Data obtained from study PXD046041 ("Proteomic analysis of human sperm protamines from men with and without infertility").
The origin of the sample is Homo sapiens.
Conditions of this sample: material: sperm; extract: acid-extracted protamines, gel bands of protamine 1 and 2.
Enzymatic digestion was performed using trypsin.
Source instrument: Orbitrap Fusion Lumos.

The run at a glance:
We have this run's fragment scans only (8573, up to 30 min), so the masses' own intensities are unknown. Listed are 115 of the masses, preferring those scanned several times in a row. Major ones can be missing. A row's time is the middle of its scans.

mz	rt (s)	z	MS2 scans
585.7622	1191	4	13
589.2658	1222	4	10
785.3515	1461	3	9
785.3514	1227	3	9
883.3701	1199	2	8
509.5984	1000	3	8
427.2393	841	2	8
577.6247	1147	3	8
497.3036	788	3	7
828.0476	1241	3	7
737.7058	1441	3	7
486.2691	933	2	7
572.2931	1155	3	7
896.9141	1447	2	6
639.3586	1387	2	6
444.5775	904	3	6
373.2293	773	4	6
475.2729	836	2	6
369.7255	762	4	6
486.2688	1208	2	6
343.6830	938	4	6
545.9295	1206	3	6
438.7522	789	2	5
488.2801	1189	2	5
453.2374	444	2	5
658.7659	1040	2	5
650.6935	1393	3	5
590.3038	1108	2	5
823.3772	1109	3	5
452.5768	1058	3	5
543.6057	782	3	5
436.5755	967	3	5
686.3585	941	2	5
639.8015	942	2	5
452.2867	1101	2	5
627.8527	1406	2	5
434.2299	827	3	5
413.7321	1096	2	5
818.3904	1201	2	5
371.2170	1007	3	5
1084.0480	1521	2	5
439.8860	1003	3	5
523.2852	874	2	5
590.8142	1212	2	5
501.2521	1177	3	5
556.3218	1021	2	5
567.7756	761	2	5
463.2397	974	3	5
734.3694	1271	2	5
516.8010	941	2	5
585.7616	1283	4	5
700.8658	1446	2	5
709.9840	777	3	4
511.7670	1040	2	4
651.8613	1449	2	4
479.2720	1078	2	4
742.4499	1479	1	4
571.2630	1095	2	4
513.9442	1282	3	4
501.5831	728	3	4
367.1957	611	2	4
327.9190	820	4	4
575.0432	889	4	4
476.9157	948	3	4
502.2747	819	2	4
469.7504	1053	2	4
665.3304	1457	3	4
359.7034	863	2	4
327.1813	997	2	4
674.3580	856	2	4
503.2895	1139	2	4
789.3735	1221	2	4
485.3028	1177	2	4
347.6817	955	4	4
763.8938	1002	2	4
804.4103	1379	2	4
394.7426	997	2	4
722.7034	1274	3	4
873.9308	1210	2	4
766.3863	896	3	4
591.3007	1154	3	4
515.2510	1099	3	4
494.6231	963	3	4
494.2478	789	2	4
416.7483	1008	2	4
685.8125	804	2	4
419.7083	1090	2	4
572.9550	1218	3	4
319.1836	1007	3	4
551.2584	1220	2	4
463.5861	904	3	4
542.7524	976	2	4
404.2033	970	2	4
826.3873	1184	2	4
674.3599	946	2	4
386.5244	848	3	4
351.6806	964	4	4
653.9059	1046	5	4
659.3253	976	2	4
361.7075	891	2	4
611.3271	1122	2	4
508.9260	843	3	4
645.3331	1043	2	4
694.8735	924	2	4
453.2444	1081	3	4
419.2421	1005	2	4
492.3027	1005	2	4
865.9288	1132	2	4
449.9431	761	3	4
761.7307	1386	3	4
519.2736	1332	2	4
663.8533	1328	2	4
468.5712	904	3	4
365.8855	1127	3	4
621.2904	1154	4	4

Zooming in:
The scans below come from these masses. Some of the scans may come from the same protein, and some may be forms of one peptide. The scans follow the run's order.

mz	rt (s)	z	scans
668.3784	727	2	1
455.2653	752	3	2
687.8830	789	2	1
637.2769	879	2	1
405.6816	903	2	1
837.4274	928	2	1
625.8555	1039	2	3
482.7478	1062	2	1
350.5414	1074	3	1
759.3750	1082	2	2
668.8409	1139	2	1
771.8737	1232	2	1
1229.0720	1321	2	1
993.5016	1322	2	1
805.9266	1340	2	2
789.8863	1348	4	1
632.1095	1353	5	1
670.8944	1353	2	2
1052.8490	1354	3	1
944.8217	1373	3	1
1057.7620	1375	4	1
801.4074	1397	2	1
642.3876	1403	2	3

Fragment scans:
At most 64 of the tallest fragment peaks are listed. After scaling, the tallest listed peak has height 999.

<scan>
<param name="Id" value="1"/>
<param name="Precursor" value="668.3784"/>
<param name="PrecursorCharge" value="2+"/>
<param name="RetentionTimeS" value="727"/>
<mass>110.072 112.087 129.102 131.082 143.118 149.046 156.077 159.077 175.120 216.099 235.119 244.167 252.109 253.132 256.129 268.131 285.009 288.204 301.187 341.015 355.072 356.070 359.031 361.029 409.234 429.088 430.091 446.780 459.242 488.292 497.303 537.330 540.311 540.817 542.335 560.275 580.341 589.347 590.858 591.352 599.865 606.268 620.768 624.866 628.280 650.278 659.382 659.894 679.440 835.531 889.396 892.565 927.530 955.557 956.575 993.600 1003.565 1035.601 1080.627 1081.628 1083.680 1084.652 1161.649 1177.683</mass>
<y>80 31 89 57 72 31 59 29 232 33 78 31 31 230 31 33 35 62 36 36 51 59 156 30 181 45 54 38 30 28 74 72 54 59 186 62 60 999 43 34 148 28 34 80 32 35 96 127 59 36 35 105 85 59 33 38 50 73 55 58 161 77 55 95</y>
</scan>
Best match: SAPSTGGVK[+14.0157]KPHR
How sure: very likely, 85%
Other possibilities: anything else, long shot, 15%
Annotation: 589.347: y11²⁺, 175.120: y1, 409.234: y3, 659.382: prec-H2O²⁺, 1177.683: y11, 927.530: b10, 110.072: imm H, 624.866: y12²⁺, 235.119: int. PH, 497.303: y9²⁺, 537.330: y4, 580.341: y11-H2O²⁺, 679.440: y5, 540.817: y10²⁺, 1081.628: y10 iso1, 131.082: a2, 1161.649: b12, 1080.627: y10, 446.780: y8²⁺, 993.600: y9, 835.531: y7, 216.099: int. TGG, 112.087: imm R-NH3, 256.129: b3, 159.077: b2, 488.292: y9-H2O²⁺

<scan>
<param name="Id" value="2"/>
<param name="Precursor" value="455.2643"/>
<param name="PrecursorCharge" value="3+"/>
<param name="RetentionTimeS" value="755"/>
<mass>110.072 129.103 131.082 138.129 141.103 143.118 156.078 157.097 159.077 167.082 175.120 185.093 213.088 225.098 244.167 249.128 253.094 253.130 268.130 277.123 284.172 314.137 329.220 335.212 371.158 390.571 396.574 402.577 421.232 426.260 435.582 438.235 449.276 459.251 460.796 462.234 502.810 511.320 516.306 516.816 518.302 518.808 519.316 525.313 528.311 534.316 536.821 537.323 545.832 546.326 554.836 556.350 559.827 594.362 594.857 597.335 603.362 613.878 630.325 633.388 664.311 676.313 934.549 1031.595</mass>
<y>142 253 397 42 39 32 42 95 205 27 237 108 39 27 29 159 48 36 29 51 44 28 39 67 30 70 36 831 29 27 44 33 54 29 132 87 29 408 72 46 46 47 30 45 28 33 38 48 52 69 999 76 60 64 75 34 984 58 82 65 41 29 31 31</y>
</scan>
Relative to scan 1, the neutral mass is about 28.03 Da heavier. Shared peaks include that scan's b2, y1 and y4. Shifted by that mass, divided by the ion's charge: that scan's y8²⁺ to 460.796, y9²⁺ to 511.320, y10²⁺ to 554.836, y11²⁺ to 603.362.
Best match: SAPSTGGVK[+42.0470]KPHR
How sure: very likely, 85%
Other possibilities: anything else, long shot, 15%
Annotation: 554.836: y10²⁺, 603.362: y11²⁺, 402.577: y11³⁺, 511.320: y9²⁺, 131.082: a2, 129.103: int. GV-CO, 175.120: y1, 159.077: b2, 110.072: imm H, 460.796: y8²⁺, 185.093: int. PS, 157.097: int. GV, 546.326: y10-NH3²⁺, 594.362: y11-H2O²⁺, 545.832: y10-H2O²⁺, 537.323: y4, 518.808: b11-NH3²⁺ iso1, 518.302: b11-NH3²⁺, 519.316: y4-H2O, 502.810: y9-NH3²⁺, 167.082: int. PS-H2O

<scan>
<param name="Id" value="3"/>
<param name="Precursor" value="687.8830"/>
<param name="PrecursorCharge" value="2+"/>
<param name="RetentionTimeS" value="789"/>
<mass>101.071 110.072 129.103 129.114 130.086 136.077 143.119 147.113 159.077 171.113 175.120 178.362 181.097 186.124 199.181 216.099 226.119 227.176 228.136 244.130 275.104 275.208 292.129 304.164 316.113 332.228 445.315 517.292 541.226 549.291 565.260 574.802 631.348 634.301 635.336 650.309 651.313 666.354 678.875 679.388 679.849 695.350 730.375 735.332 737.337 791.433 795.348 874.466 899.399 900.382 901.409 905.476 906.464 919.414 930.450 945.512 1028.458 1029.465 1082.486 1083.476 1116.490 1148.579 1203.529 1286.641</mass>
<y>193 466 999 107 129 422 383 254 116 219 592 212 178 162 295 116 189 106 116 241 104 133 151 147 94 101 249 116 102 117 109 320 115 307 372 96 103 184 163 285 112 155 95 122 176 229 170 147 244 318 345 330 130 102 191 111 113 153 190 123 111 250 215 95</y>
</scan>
Best match: LLDKNSSGDIGKK
How sure: near certain, 99%
Annotation: 129.103: y1-H2O, 905.476: y9, 574.802: y11²⁺, 199.181: a2, 147.113: y1, 1148.579: y11, 445.315: y4, 791.433: y8, 930.450: b9, 678.875: prec-H2O²⁺, 275.208: y2, 130.086: y1-NH3, 517.292: y10²⁺, 631.348: y12²⁺, 227.176: b2, 332.228: y3

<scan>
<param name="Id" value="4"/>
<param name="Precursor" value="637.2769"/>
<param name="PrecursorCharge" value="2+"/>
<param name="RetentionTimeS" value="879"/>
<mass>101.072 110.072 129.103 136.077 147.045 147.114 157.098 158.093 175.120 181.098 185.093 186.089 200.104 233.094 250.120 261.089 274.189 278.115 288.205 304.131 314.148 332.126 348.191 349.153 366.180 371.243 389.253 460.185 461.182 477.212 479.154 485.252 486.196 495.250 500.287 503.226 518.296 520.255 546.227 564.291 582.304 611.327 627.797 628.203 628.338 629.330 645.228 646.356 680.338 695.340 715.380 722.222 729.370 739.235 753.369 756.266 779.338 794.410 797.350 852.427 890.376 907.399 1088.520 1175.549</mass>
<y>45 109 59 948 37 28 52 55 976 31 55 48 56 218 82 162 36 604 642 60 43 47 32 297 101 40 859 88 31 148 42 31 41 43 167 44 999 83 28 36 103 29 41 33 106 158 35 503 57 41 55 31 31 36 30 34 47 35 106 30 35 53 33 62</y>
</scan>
Best match: YNAQC[+47.9847]QETIR
How sure: very likely, 90%
Annotation: 518.296: y4, 175.120: y1, 136.077: imm Y, 389.253: y3, 288.205: y2, 278.115: b2, 646.356: y5, 349.153: b3, 500.287: y4-H2O, 261.089: b2-NH3, 629.330: y5-NH3, 477.212: b4, 797.350: y6, 460.185: b4-NH3, 250.120: a2, 200.104: int. AQ, 158.093: y1-NH3, 907.399: y7-H2O, 186.089: int. NA, 332.126: b3-NH3, 779.338: y6-H2O, 101.072: imm Q, 314.148: int. NAQ, 479.154: int. AQC[+47.9847]Q, 371.243: y3-H2O, 739.235: b6-NH3, 756.266: b6, 628.203: b5

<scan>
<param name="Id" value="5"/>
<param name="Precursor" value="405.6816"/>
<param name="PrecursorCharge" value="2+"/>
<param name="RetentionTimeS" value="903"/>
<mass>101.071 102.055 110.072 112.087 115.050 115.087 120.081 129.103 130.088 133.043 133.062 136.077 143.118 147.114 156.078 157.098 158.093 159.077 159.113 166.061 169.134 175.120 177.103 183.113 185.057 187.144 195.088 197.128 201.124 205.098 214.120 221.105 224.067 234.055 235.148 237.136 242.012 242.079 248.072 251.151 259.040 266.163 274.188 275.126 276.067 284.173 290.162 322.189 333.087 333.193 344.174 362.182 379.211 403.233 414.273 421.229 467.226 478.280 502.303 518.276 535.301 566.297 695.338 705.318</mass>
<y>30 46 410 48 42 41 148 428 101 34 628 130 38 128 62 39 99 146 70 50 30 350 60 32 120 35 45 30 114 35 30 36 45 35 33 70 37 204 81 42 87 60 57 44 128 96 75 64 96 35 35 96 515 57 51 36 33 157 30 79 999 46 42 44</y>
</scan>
Best match: DC[+57.0215]GVGFR
How sure: near certain, 99%
Annotation: 535.301: y5, 379.211: y3, 175.120: y1, 478.280: y4, 120.081: imm F, 276.067: b2, 158.093: y1-NH3, 333.087: b3, 362.182: y3-NH3, 248.072: a2, 518.276: y5-NH3, 322.189: y2, 112.087: imm R-NH3, 695.338: y6, 133.043: imm C(cam), 214.120: int. GVG

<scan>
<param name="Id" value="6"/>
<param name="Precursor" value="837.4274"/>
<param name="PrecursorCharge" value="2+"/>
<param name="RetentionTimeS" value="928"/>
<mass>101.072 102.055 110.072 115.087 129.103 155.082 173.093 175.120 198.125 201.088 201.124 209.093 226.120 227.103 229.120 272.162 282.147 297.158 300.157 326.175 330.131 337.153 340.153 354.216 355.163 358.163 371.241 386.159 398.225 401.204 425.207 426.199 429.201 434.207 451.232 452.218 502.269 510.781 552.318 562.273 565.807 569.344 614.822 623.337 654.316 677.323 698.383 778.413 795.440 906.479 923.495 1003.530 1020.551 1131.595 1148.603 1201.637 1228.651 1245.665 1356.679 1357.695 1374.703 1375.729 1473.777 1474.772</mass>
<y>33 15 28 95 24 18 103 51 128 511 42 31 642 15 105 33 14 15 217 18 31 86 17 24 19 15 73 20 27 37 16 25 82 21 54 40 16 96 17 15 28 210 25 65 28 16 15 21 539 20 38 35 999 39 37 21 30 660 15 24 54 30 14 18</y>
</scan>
Best match: AEVEPQPQPEPTPVR
How sure: near certain, 99%
Annotation: 1020.551: y9, 1245.665: y11, 226.120: int. PQ, 795.440: y7, 201.088: b2, 300.157: b3, 569.344: y5, 198.125: int. PQ-CO, 229.120: int. EV, 173.093: a2, 510.781: y9²⁺, 337.153: int. EPQ-H2O, 429.201: b4, 371.241: y3, 623.337: y11²⁺, 1374.703: y12, 451.232: int. PQPQ, 175.120: y1, 201.124: int. EV-CO, 452.218: int. EPQP, 1131.595: y10-NH3, 923.495: y8, 1148.603: y10, 401.204: a4, 1003.530: y9-NH3, 272.162: a3, 101.072: imm Q, 209.093: int. EP-H2O, 1228.651: y11-NH3, 654.316: b6, 565.807: y10-H2O²⁺, 398.225: y7²⁺, 614.822: y11-NH3²⁺, 1357.695: y12-NH3, 354.216: y3-NH3, 778.413: y7-NH3, 906.479: y8-NH3, 355.163: int. EPQ, 326.175: int. VEP, 1474.772: y13 iso1, 552.318: y5-NH3, 340.153: int. EVE-H2O, 502.269: y9-NH3²⁺, 425.207: int. PEPT, 358.163: int. EVE, 102.055: imm E, 227.103: int. EP, 698.383: y6, 1473.777: y13, 282.147: b3-H2O

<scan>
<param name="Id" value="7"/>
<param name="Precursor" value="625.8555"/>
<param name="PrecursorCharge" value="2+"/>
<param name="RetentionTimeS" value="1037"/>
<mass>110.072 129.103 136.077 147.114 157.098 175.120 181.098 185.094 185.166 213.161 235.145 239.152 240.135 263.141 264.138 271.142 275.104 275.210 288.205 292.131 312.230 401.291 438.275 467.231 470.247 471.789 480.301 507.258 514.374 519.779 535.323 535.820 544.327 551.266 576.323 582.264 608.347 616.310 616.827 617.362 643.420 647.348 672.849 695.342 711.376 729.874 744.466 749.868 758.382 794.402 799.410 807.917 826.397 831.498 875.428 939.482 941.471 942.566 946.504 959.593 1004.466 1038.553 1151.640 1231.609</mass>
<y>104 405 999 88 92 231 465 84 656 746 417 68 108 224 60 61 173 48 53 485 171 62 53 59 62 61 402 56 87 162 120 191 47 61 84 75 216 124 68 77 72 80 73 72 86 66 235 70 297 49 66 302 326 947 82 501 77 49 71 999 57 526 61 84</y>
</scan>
Best match: YQKSTELLIR
How sure: very likely, 90%
Annotation: 136.077: imm Y, 959.593: y8, 831.498: y7, 292.131: b2, 480.301: y8²⁺, 744.466: y6, 175.120: y1, 535.820: y9-NH3²⁺, 275.104: b2-NH3, 535.323: y9-H2O²⁺, 514.374: y4, 643.420: y5, 401.291: y3, 471.789: y8-NH3²⁺, 264.138: a2, 507.258: b4, 288.205: y2, 942.566: y8-NH3, 544.327: y9²⁺

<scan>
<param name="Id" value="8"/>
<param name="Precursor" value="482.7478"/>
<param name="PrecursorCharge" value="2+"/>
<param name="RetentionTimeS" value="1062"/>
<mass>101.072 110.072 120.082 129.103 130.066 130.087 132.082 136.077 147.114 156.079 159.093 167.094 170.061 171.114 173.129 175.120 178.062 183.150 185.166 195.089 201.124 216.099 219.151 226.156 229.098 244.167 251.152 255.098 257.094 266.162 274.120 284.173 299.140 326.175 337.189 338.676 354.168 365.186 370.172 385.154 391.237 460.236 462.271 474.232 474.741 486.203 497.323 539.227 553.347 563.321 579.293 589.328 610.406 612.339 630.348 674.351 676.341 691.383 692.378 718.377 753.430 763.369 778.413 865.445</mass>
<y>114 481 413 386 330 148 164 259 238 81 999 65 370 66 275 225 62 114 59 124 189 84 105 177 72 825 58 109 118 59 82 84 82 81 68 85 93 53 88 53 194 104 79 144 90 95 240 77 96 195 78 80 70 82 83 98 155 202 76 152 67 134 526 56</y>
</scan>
Best match: WSQTAFPK
How sure: near certain, 99%
Annotation: 159.093: imm W, 244.167: y2, 778.413: y7, 120.082: imm F, 129.103: y1-H2O, 147.114: y1, 691.383: y6, 563.321: y5, 391.237: y3, 226.156: y2-H2O, 130.087: y1-NH3, 474.232: prec-NH3²⁺, 101.072: imm Q, 674.351: y6-NH3, 486.203: b4-NH3, 216.099: int. SQ, 274.120: b2, 462.271: y4, 337.189: y6-H2O²⁺, 385.154: b3-NH3

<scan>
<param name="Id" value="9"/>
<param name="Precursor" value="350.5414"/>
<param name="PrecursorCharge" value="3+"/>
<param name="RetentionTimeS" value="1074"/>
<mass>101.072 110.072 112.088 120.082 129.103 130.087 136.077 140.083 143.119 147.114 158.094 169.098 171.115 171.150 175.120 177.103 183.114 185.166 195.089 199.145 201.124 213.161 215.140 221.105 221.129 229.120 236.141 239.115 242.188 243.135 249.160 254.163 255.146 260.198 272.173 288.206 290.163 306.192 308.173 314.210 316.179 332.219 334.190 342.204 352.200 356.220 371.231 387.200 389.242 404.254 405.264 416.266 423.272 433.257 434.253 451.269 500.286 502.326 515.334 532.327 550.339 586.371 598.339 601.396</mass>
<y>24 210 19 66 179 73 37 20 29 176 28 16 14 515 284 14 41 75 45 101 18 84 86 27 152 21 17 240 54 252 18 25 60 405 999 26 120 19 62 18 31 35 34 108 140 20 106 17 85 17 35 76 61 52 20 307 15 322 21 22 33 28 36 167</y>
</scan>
Best match: HTLVVLDPR
How sure: near certain, 99%
Annotation: 272.173: y2, 451.269: b4, 175.120: y1, 239.115: b2, 110.072: imm H, 352.200: b3, 423.272: a4, 255.146: y2-NH3, 433.257: b4-H2O, 334.190: b3-H2O, 550.339: b5, 158.094: y1-NH3, 221.105: b2-H2O, 254.163: y2-H2O, 532.327: b5-H2O, 112.088: imm R-NH3, 314.210: int. TLV, 387.200: y3, 500.286: y4

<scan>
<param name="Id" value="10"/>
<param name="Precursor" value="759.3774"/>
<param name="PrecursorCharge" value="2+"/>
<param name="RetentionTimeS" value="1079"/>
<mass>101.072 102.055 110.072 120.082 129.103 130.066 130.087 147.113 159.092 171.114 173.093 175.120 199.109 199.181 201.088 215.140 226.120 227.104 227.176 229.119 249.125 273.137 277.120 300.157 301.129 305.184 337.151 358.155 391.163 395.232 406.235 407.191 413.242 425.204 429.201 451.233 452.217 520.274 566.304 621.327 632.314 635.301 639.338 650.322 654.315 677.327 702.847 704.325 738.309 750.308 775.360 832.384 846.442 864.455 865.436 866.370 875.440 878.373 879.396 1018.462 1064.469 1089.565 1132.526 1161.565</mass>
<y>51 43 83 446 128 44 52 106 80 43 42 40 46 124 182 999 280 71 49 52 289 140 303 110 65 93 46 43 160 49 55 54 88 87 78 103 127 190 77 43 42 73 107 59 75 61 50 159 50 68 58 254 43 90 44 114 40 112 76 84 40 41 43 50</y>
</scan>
Compared with scan 6, this peptide measures about 156.10 Da lighter. The peaks in common include that scan's b2, b3, b4 and b6. Moved by the same mass: scan 6's y3 to 215.140 (y2 here), y5 to 413.242 (y4 here), y7 to 639.338 (y6 here), y9 to 864.455 (y8 here), y11 to 1089.565 (y10 here).
Best match: AEVEPQPQPEPTPV
How sure: near certain, 99%
Annotation: 215.140: y2, 201.088: b2, 452.217: int. EPQP, 300.157: b3, 639.338: y6, 451.233: int. PQPQ, 864.455: y8, 413.242: y4, 425.204: int. PEPT, 429.201: b4, 654.315: b6, 677.327: int. PQPQPE, 650.322: int. PQPEPT, 101.072: imm Q, 395.232: y4-H2O, 621.327: y6-H2O, 102.055: imm E, 846.442: y8-H2O, 173.093: a2, 1089.565: y10

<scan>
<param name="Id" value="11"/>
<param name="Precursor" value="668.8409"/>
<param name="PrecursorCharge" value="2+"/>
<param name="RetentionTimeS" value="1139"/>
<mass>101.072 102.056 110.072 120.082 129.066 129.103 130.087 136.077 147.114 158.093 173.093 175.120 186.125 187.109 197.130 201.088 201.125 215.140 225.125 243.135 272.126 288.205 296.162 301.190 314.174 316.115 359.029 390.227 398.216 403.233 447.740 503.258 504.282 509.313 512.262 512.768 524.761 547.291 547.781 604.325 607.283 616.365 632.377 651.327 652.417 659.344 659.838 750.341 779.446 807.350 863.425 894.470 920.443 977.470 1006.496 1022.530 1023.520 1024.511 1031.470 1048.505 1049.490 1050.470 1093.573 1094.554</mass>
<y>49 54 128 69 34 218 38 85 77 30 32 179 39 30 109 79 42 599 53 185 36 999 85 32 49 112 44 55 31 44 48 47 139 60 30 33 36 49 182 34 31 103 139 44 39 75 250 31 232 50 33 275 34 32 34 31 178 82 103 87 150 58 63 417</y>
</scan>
Best match: EIAQ[+0.9840]DFKTDLR
How sure: near certain, 99%
Annotation: 288.205: y2, 215.140: a2, 1094.554: y9, 894.470: y7, 659.838: prec-H2O²⁺, 779.446: y6, 243.135: b2, 547.781: y9²⁺, 175.120: y1, 1023.520: y8, 1049.490: b9, 632.377: y5, 504.282: y4, 316.115: int. AQ[+0.9840]D, 1031.470: b9-H2O, 296.162: b3-H2O, 201.088: int. AQ[+0.9840], 120.082: imm F, 390.227: y6²⁺, 102.056: a1, 225.125: b2-H2O, 314.174: b3, 447.740: y7²⁺, 503.258: y8-H2O²⁺, 403.233: y3, 1006.496: y8-NH3, 604.325: y10²⁺, 512.768: y8²⁺ iso1, 173.093: int. AQ[+0.9840]-CO, 512.262: y8²⁺, 158.093: y1-NH3

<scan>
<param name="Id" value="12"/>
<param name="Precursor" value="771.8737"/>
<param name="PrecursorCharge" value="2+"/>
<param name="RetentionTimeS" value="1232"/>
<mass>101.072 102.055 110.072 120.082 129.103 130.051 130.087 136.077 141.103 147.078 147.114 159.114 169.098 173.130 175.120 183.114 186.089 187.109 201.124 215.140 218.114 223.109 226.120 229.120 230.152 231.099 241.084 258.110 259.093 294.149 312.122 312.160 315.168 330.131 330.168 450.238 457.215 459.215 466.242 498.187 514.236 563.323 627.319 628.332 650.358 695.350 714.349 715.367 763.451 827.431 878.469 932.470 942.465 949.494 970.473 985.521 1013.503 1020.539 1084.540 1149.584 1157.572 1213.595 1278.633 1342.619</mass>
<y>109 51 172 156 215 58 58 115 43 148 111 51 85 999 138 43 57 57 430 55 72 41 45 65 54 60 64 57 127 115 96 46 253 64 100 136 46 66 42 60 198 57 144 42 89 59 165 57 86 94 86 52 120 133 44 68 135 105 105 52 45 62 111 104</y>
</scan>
Best match: TVEEAADLSLGYM[+15.9949]K
How sure: near certain, 99%
Annotation: 173.130: a2, 201.124: b2, 129.103: y1-H2O, 514.236: y4, 714.349: y6, 627.319: y5, 450.238: y4-CH4SO, 1013.503: y9, 259.093: int. EE, 942.465: y8, 136.077: imm Y, 294.149: y2, 147.114: y1, 1278.633: y12-CH4SO, 1020.539: y10-CH4SO, 1084.540: y10, 1342.619: y12, 330.168: b3, 312.122: int. EEA-H2O, 827.431: y7, 650.358: y6-CH4SO, 878.469: y8-CH4SO, 459.215: b4, 229.120: int. VE, 241.084: int. EE-H2O, 330.131: int. EEA, 1213.595: y11, 231.099: int. EE-CO, 130.087: y1-NH3, 563.323: y5-CH4SO, 258.110: int. AAD, 230.152: y2-CH4SO, 1149.584: y11-CH4SO, 102.055: imm E, 457.215: y3, 312.160: b3-H2O, 183.114: b2-H2O

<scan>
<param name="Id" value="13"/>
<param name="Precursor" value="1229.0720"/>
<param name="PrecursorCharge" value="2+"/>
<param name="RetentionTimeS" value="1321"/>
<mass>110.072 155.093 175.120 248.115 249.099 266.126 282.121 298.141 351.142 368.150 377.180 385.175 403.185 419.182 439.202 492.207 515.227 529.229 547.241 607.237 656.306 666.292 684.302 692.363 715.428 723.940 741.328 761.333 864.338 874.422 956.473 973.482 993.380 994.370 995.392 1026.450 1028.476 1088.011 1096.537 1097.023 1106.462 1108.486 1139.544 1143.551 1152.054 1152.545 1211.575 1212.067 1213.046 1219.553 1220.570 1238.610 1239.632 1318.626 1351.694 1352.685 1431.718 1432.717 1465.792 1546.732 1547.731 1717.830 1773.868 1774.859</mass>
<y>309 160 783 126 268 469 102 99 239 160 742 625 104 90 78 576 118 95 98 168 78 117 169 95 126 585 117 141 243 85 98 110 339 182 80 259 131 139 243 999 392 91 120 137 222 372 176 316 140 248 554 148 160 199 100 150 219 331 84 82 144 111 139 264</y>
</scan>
Best match: HQHGSHGGLDIVIIEQEDDSDR
How sure: near certain, 99%
Annotation: 175.120: y1, 377.180: y3, 385.175: b3-H2O, 492.207: y4, 1220.570: prec-NH3²⁺, 266.126: b2, 1106.462: y9, 993.380: y8, 1432.717: y12 iso1, 110.072: imm H, 249.099: b2-NH3, 1774.859: y16 iso1, 1026.450: b10, 1219.553: y10, 864.338: y7, 1431.718: y12, 1318.626: y11, 684.302: b6, 607.237: y5, 1238.610: b12, 1547.731: y13 iso1, 1773.868: y16, 1088.011: y20-NH3²⁺, 248.115: b2-H2O, 1139.544: b11, 666.292: b6-H2O, 741.328: b7, 403.185: b3, 282.121: int. HGS, 1351.694: b13, 547.241: b5, 529.229: b5-H2O, 419.182: int. HGSH, 1546.732: y13, 656.306: a6

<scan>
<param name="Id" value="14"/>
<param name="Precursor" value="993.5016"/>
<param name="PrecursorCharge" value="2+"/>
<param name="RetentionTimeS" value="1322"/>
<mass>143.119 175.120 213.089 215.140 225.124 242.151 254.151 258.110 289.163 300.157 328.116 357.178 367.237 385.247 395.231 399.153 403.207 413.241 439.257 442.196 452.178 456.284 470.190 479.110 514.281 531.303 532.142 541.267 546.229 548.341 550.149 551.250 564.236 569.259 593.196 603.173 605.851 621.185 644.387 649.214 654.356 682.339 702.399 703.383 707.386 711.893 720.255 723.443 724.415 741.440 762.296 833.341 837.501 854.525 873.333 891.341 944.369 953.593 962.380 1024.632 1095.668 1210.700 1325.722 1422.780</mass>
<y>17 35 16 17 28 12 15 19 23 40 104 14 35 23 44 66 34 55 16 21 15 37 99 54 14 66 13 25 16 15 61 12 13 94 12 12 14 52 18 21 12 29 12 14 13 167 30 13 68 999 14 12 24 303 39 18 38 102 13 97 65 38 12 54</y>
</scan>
Best match: ELGIC[+47.9847]PDDAAVIPIKNNR
How sure: very likely, 90%
Annotation: 741.440: y6, 854.525: y7, 711.893: y13²⁺, 328.116: int. PDD, 953.593: y8, 470.190: int. PDDAA, 1024.632: y9, 569.259: int. PDDAAV, 724.415: y6-NH3, 531.303: y4, 399.153: int. PDDA, 1095.668: y10, 413.241: b4, 479.110: int. C[+47.9847]PDD, 1422.780: y13, 395.231: b4-H2O, 300.157: b3, 873.333: b8-H2O, 1210.700: y11, 944.369: b9-H2O, 175.120: y1, 403.207: y3, 225.124: b2-H2O, 837.501: y7-NH3, 385.247: a4, 289.163: y2, 258.110: int. DAA, 891.341: b8, 644.387: y5, 215.140: a2, 546.229: b5-H2O, 213.089: int. PD, 548.341: y10²⁺, 605.851: y11²⁺, 357.178: int. DAAV, 703.383: y13-NH3²⁺, 564.236: b5, 962.380: b9, 654.356: y12-H2O²⁺, 1325.722: y12, 242.151: int. AAV

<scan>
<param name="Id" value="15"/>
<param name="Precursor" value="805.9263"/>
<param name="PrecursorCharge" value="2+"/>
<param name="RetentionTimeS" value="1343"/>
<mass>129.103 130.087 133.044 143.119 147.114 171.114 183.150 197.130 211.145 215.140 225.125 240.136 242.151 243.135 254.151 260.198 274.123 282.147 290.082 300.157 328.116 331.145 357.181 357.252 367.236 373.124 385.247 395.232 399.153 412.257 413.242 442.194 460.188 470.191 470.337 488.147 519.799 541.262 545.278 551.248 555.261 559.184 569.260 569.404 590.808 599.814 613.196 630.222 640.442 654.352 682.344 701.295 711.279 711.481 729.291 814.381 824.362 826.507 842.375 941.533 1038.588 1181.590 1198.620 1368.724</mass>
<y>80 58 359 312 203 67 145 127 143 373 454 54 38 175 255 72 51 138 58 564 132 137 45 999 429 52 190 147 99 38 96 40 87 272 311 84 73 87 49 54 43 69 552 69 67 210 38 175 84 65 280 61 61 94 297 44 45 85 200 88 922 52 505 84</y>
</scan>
Best match: ELGIC[+57.0215]PDDAAVIPIK
How sure: near certain, 99%
Annotation: 357.252: y3, 1038.588: y10, 300.157: b3, 569.260: int. PDDAAV, 1198.620: y11, 225.125: b2-H2O, 215.140: a2, 133.044: imm C(cam), 143.119: int. LG-CO, 470.337: y4, 470.191: int. PDDAA, 599.814: y11²⁺, 147.114: y1, 385.247: a4, 243.135: b2, 395.232: b4-H2O, 183.150: int. IP-CO, 211.145: int. IP, 282.147: b3-H2O, 331.145: int. GIC[+57.0215], 328.116: int. PDD, 399.153: int. PDDA, 413.242: b4, 711.481: y7, 941.533: y9, 826.507: y8, 488.147: int. C[+57.0215]PDD, 640.442: y6, 1368.724: y13, 129.103: y1-H2O, 519.799: y10²⁺, 260.198: y2, 569.404: y5, 590.808: y11-H2O²⁺, 171.114: int. LG, 130.087: y1-NH3, 1181.590: y11-NH3, 274.123: int. IC[+57.0215], 357.181: int. DAAV, 555.261: b5-H2O, 242.151: int. AAV

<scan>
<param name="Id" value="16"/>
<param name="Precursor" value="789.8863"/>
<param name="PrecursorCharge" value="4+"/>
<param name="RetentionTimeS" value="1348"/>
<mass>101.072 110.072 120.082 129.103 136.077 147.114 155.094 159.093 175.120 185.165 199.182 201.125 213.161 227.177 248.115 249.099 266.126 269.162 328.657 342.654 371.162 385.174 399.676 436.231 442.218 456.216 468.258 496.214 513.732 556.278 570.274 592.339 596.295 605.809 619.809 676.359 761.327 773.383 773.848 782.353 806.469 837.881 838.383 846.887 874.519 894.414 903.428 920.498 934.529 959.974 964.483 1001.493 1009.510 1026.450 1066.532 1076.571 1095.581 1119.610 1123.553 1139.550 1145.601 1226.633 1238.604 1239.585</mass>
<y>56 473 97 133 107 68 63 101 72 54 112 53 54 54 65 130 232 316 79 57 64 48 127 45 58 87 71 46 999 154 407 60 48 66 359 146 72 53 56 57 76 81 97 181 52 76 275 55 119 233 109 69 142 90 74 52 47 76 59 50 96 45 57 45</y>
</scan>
Compared with scan 13, this peptide measures about 699.39 Da heavier. The peaks in common include scan 13's b2, b10, b11 and b12. Moved by the same mass: that scan's y1 to 874.519 (y7 here), y3 to 1076.571 (y9 here).
Best match: HQHGSHGGLDIVIIEQEDDSDRHLAQHL
How sure: near certain, 99%
Annotation: 513.732: b10²⁺, 110.072: imm H, 570.274: b11²⁺, 619.809: b12²⁺, 269.162: y2, 903.428: y15²⁺, 959.974: y16²⁺, 266.126: b2, 846.887: y14²⁺, 676.359: b13²⁺, 1009.510: y17²⁺, 249.099: b2-NH3, 399.676: b8²⁺, 199.182: int. II-CO, 964.483: y26³⁺, 838.383: y14-NH3²⁺, 1026.450: b10, 456.216: b9²⁺, 837.881: y14-H2O²⁺, 894.414: b9-NH3, 468.258: y4, 248.115: b2-H2O, 371.162: b7²⁺, 1123.553: y19²⁺, 782.353: y13²⁺, 342.654: b6²⁺, 1238.604: b12, 773.848: y13-NH3²⁺, 101.072: imm Q, 227.177: int. II, 213.161: int. IV, 185.165: int. IV-CO, 874.519: y7, 1076.571: y9, 1139.550: b11, 596.295: y10²⁺, 385.174: b3-H2O

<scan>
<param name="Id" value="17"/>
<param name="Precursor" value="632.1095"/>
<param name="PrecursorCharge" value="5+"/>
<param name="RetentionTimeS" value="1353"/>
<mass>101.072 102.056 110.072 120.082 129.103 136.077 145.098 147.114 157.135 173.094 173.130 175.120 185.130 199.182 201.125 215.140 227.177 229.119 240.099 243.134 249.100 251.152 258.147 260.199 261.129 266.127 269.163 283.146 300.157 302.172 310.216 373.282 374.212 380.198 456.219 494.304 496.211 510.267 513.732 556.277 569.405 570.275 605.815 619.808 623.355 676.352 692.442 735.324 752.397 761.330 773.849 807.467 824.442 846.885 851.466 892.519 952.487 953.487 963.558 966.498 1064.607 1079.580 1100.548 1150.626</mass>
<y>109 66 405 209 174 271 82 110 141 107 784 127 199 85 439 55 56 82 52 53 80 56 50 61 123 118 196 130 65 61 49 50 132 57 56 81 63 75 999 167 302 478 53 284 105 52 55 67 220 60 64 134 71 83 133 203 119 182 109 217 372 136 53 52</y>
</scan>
The same neutral mass as scan 16, in a different charge state and at about the same time. The peaks in common include that scan's b2, b9²⁺, b10²⁺, b11²⁺, b12²⁺, b13²⁺, y2 and y14²⁺.
Best match: HQHGSHGGLDIVIIEQEDDSDRHLAQHL
How sure: very likely, 90%
Annotation: 513.732: b10²⁺, 570.275: b11²⁺, 110.072: imm H, 619.808: b12²⁺, 269.163: y2, 266.127: b2, 101.072: imm Q, 846.885: y14²⁺, 249.100: b2-NH3, 102.056: imm E, 773.849: y13-NH3²⁺, 380.198: y3-NH3, 456.219: b9²⁺, 251.152: y2-H2O, 676.352: b13²⁺

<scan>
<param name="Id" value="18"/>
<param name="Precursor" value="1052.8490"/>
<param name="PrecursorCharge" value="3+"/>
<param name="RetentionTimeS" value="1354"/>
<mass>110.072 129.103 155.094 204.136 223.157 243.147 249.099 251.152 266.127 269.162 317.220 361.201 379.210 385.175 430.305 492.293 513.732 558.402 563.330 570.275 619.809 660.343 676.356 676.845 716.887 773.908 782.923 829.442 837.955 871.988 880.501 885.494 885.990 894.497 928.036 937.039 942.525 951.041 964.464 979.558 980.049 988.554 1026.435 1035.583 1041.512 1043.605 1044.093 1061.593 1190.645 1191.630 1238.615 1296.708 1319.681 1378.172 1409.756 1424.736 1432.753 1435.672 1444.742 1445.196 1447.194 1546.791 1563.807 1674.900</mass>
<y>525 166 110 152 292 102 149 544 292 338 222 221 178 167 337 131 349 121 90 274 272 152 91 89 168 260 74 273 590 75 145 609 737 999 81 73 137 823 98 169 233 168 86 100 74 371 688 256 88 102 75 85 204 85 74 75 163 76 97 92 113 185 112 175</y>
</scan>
Same neutral mass as scan 16, at another charge and at about the same time. The peaks in common include scan 16's b2, b10²⁺, b11²⁺, b12, b12²⁺, b13²⁺ and y2.
Best match: HQHGSHGGLDIVIIEQEDDSDRHLAQHL
How sure: very likely, 90%
Annotation: 251.152: y2-H2O, 110.072: imm H, 513.732: b10²⁺, 269.162: y2, 266.127: b2, 570.275: b11²⁺, 619.809: b12²⁺, 379.210: y3-H2O, 385.175: b3-H2O, 249.099: b2-NH3, 676.356: b13²⁺, 1435.672: y12, 1238.615: b12

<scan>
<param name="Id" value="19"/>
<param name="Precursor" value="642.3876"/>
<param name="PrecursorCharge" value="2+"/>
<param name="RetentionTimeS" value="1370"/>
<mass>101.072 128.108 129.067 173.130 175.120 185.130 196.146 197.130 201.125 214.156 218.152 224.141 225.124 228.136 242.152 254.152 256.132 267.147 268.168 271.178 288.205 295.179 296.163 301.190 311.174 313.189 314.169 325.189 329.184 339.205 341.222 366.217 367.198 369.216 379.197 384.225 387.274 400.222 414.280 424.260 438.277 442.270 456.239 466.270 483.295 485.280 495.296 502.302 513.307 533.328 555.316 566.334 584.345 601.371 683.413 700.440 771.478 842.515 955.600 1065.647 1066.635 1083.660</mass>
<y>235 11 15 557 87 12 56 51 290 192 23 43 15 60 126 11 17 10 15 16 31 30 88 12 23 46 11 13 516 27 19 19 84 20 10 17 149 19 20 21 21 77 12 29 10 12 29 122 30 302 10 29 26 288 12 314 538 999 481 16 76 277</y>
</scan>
Best match: TVQIAAVVDVIR
How sure: near certain, 99%
Annotation: 842.515: y8, 173.130: a2, 771.478: y7, 329.184: b3, 955.600: y9, 700.440: y6, 533.328: y10-H2O²⁺, 201.125: b2, 601.371: y5, 1083.660: y10, 101.072: imm Q, 214.156: int. QI-CO, 387.274: y3, 242.152: int. QI, 502.302: y4, 175.120: y1, 442.270: b4, 1066.635: y10-NH3, 228.136: int. VQ, 313.189: int. QIA, 288.205: y2, 513.307: b5, 495.296: b5-H2O, 566.334: b6-H2O, 584.345: b6, 311.174: b3-H2O, 424.260: b4-H2O, 341.222: int. VQI, 384.225: int. QIAA, 271.178: y2-NH3, 1065.647: y10-H2O, 301.190: a3, 683.413: b7, 485.280: y4-NH3, 185.130: int. IA

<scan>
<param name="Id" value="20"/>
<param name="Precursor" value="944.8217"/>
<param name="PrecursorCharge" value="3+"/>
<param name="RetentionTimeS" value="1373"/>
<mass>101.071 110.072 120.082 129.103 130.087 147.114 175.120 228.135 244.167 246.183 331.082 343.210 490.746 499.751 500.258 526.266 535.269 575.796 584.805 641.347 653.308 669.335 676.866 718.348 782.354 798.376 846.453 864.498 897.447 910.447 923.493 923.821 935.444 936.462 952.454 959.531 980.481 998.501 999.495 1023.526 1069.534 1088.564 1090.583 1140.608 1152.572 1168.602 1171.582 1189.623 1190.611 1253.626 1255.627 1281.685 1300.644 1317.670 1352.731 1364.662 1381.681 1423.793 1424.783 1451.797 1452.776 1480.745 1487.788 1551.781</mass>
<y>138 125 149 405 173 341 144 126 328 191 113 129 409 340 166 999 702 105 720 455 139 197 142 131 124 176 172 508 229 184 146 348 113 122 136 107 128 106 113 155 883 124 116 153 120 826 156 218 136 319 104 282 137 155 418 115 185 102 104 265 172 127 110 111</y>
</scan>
Best match: unidentified

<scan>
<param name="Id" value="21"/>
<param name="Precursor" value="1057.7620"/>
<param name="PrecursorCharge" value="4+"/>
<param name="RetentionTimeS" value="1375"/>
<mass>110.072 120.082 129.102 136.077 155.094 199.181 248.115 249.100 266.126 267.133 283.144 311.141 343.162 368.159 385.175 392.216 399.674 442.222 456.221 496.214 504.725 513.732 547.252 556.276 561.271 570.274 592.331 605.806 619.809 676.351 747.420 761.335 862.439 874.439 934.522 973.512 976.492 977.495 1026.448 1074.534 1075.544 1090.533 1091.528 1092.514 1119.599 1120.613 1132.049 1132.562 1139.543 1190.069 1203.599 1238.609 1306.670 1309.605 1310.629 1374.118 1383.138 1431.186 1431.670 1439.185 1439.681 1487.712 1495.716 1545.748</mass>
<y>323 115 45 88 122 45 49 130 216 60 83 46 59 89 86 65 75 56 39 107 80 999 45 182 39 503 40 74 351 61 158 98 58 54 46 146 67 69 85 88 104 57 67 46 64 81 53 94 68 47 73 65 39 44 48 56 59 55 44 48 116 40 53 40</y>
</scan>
Relative to scan 18, this peptide measures about 1071.49 Da heavier. Recurring here: scan 18's b2, b10²⁺, b11²⁺, b12, b12²⁺ and b13²⁺.
Best match: HQHGSHGGLDIVIIEQEDDSDRHLAQHLNNDRNPLFT
How sure: very likely, 90%
Annotation: 513.732: b10²⁺, 570.274: b11²⁺, 619.809: b12²⁺, 110.072: imm H, 266.126: b2, 747.420: y6, 973.512: y16²⁺, 249.100: b2-NH3, 1439.681: y24²⁺ iso1, 120.082: imm F, 1074.534: y18²⁺, 385.175: b3-H2O, 1026.448: b10, 504.725: b10-H2O²⁺, 399.674: b8²⁺, 1203.599: y10, 977.495: y8 iso1, 1139.543: b11, 976.492: y8, 1091.528: y9 iso1, 1238.609: b12, 676.351: b13²⁺, 267.133: y2, 343.162: int. GGLD, 862.439: y7, 1090.533: y9, 1374.118: y23-NH3²⁺, 1495.716: y25²⁺, 1132.049: y19²⁺, 248.115: b2-H2O, 1439.185: y24²⁺, 1309.605: y22-NH3²⁺, 561.271: b11-H2O²⁺, 456.221: b9²⁺

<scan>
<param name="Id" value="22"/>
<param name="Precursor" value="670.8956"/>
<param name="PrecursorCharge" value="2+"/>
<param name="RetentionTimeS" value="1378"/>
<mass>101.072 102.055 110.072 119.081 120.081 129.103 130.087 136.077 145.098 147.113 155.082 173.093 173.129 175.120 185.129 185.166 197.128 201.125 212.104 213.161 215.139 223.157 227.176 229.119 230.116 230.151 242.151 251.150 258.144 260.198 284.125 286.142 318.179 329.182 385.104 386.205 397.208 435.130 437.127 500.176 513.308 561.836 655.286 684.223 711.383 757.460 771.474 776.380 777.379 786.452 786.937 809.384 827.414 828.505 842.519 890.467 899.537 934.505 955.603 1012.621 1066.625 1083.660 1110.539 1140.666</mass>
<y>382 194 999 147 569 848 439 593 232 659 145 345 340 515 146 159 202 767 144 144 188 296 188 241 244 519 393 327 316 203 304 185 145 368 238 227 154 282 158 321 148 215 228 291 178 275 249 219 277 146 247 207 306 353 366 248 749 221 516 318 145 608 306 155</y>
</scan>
Compared with scan 19, the neutral mass is about 57.02 Da heavier. Shared peaks include that scan's b2, b3, b5 and y1. Shifted by that mass: that scan's y6 to 757.460, y7 to 828.505, y8 to 899.537, y9 to 1012.621, y10 to 1140.666.
Best match: TVQIAAVVD[+57.0215]VIR
How sure: likely, 70%
Other possibilities: anything else, long shot, 30%
Annotation: 201.125: b2, 899.537: y8, 175.120: y1, 242.151: int. AAV, 101.072: imm Q, 329.182: b3, 828.505: y7, 173.129: a2, 1012.621: y9, 757.460: y6, 561.836: y10-H2O²⁺, 1140.666: y10, 513.308: b5

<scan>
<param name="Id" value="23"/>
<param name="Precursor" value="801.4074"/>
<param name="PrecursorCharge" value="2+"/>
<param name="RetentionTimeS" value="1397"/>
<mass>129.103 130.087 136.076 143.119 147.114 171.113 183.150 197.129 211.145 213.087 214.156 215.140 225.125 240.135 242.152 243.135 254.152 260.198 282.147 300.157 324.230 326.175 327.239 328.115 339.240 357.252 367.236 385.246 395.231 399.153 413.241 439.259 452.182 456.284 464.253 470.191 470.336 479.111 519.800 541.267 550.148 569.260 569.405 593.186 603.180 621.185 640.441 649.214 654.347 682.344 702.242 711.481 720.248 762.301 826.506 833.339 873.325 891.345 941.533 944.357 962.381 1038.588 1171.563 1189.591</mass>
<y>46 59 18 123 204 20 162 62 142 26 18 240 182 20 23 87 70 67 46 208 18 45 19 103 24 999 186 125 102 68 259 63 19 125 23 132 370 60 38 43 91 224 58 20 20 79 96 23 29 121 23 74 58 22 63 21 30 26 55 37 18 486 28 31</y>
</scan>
Relative to scan 15, this peptide measures about 9.04 Da lighter. Shared peaks include that scan's y4, y5, y6, y7, y8, y9, y10 and y10²⁺. Moved by the same mass: that scan's y11 to 1189.591.
Best match: ELGIC[+47.9847]PDDAAVIPIK
How sure: very likely, 90%
Annotation: 357.252: y3, 1038.588: y10, 470.336: y4, 413.241: b4, 215.140: a2, 569.260: int. PDDAAV, 300.157: b3, 147.114: y1, 225.125: b2-H2O, 183.150: int. IP-CO, 211.145: int. IP, 470.191: int. PDDAA, 385.246: a4, 143.119: int. LG-CO, 328.115: int. PDD, 395.231: b4-H2O, 640.441: y6, 243.135: b2, 711.481: y7, 399.153: int. PDDA, 260.198: y2, 826.506: y8, 479.111: int. C[+47.9847]PDD, 130.087: y1-NH3, 569.405: y5, 941.533: y9, 129.103: y1-H2O, 282.147: b3-H2O, 519.800: y10²⁺, 1189.591: y11, 1171.563: y11-H2O, 213.087: int. PD, 891.345: b8, 339.240: y3-H2O, 242.152: int. AAV, 171.113: int. LG, 324.230: int. IPI, 962.381: b9

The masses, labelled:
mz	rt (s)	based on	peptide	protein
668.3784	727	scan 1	SAPSTGGVK[+14.0157]KPHR	H3-3A
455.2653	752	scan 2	SAPSTGGVK[+42.0470]KPHR	H3-3A
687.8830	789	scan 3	LLDKNSSGDIGKK	SMOC2
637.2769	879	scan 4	YNAQC[+47.9847]QETIR	MDK
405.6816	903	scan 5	DC[+57.0215]GVGFR	MDK
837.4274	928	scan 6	AEVEPQPQPEPTPVR	GAPDHS
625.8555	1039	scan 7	YQKSTELLIR	H3-3A (or a close relative)
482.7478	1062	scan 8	WSQTAFPK	SPON2
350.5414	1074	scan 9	HTLVVLDPR	TGM4
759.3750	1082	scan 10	AEVEPQPQPEPTPV	GAPDHS
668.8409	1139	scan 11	EIAQ[+0.9840]DFKTDLR	H3-3A (or a close relative)
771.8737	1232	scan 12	TVEEAADLSLGYM[+15.9949]K	ASRGL1
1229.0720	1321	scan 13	HQHGSHGGLDIVIIEQEDDSDR	SEMG1
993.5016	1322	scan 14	ELGIC[+47.9847]PDDAAVIPIKNNR	PIP
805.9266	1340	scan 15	ELGIC[+57.0215]PDDAAVIPIK	PIP
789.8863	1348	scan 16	HQHGSHGGLDIVIIEQEDDSDRHLAQHL	SEMG1
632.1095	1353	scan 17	HQHGSHGGLDIVIIEQEDDSDRHLAQHL	SEMG1
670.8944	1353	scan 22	TVQIAAVVD[+57.0215]VIR (uncertain)	PIP, if the peptide is right
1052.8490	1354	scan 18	HQHGSHGGLDIVIIEQEDDSDRHLAQHL	SEMG1
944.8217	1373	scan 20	unlabelled	-
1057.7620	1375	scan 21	HQHGSHGGLDIVIIEQEDDSDRHLAQHLNNDRNPLFT	SEMG1
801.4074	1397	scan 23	ELGIC[+47.9847]PDDAAVIPIK	PIP
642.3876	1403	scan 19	TVQIAAVVDVIR	PIP

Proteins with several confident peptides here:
- Scans 1, 2, 7 and 11: 3 peptides of Histone H3.3 (H3-3A, P84243). These scans cover residues 29-41, 55-64 and 74-84 of its 136 residues. 2 of the peptides could also come from a close relative.
- Scans 4 and 5: 2 peptides of Midkine (MDK, P21741). These scans cover residues 51-57 and 112-121 of its 143 residues.
- Scans 6 and 10: 2 peptides of Glyceraldehyde-3-phosphate dehydrogenase, testis-specific (GAPDHS, O14556). These scans cover residues 34-48 of its 408 residues.
- Scans 13, 16, 17, 18 and 21: 3 peptides of Semenogelin-1 (SEMG1, P04279). These scans cover residues 426-462 of its 462 residues.
- Scans 14, 15, 19 and 23: 3 peptides of Prolactin-inducible protein (PIP, P12273). These scans cover residues 107-136 of its 146 residues. Scan 22 may belong here too.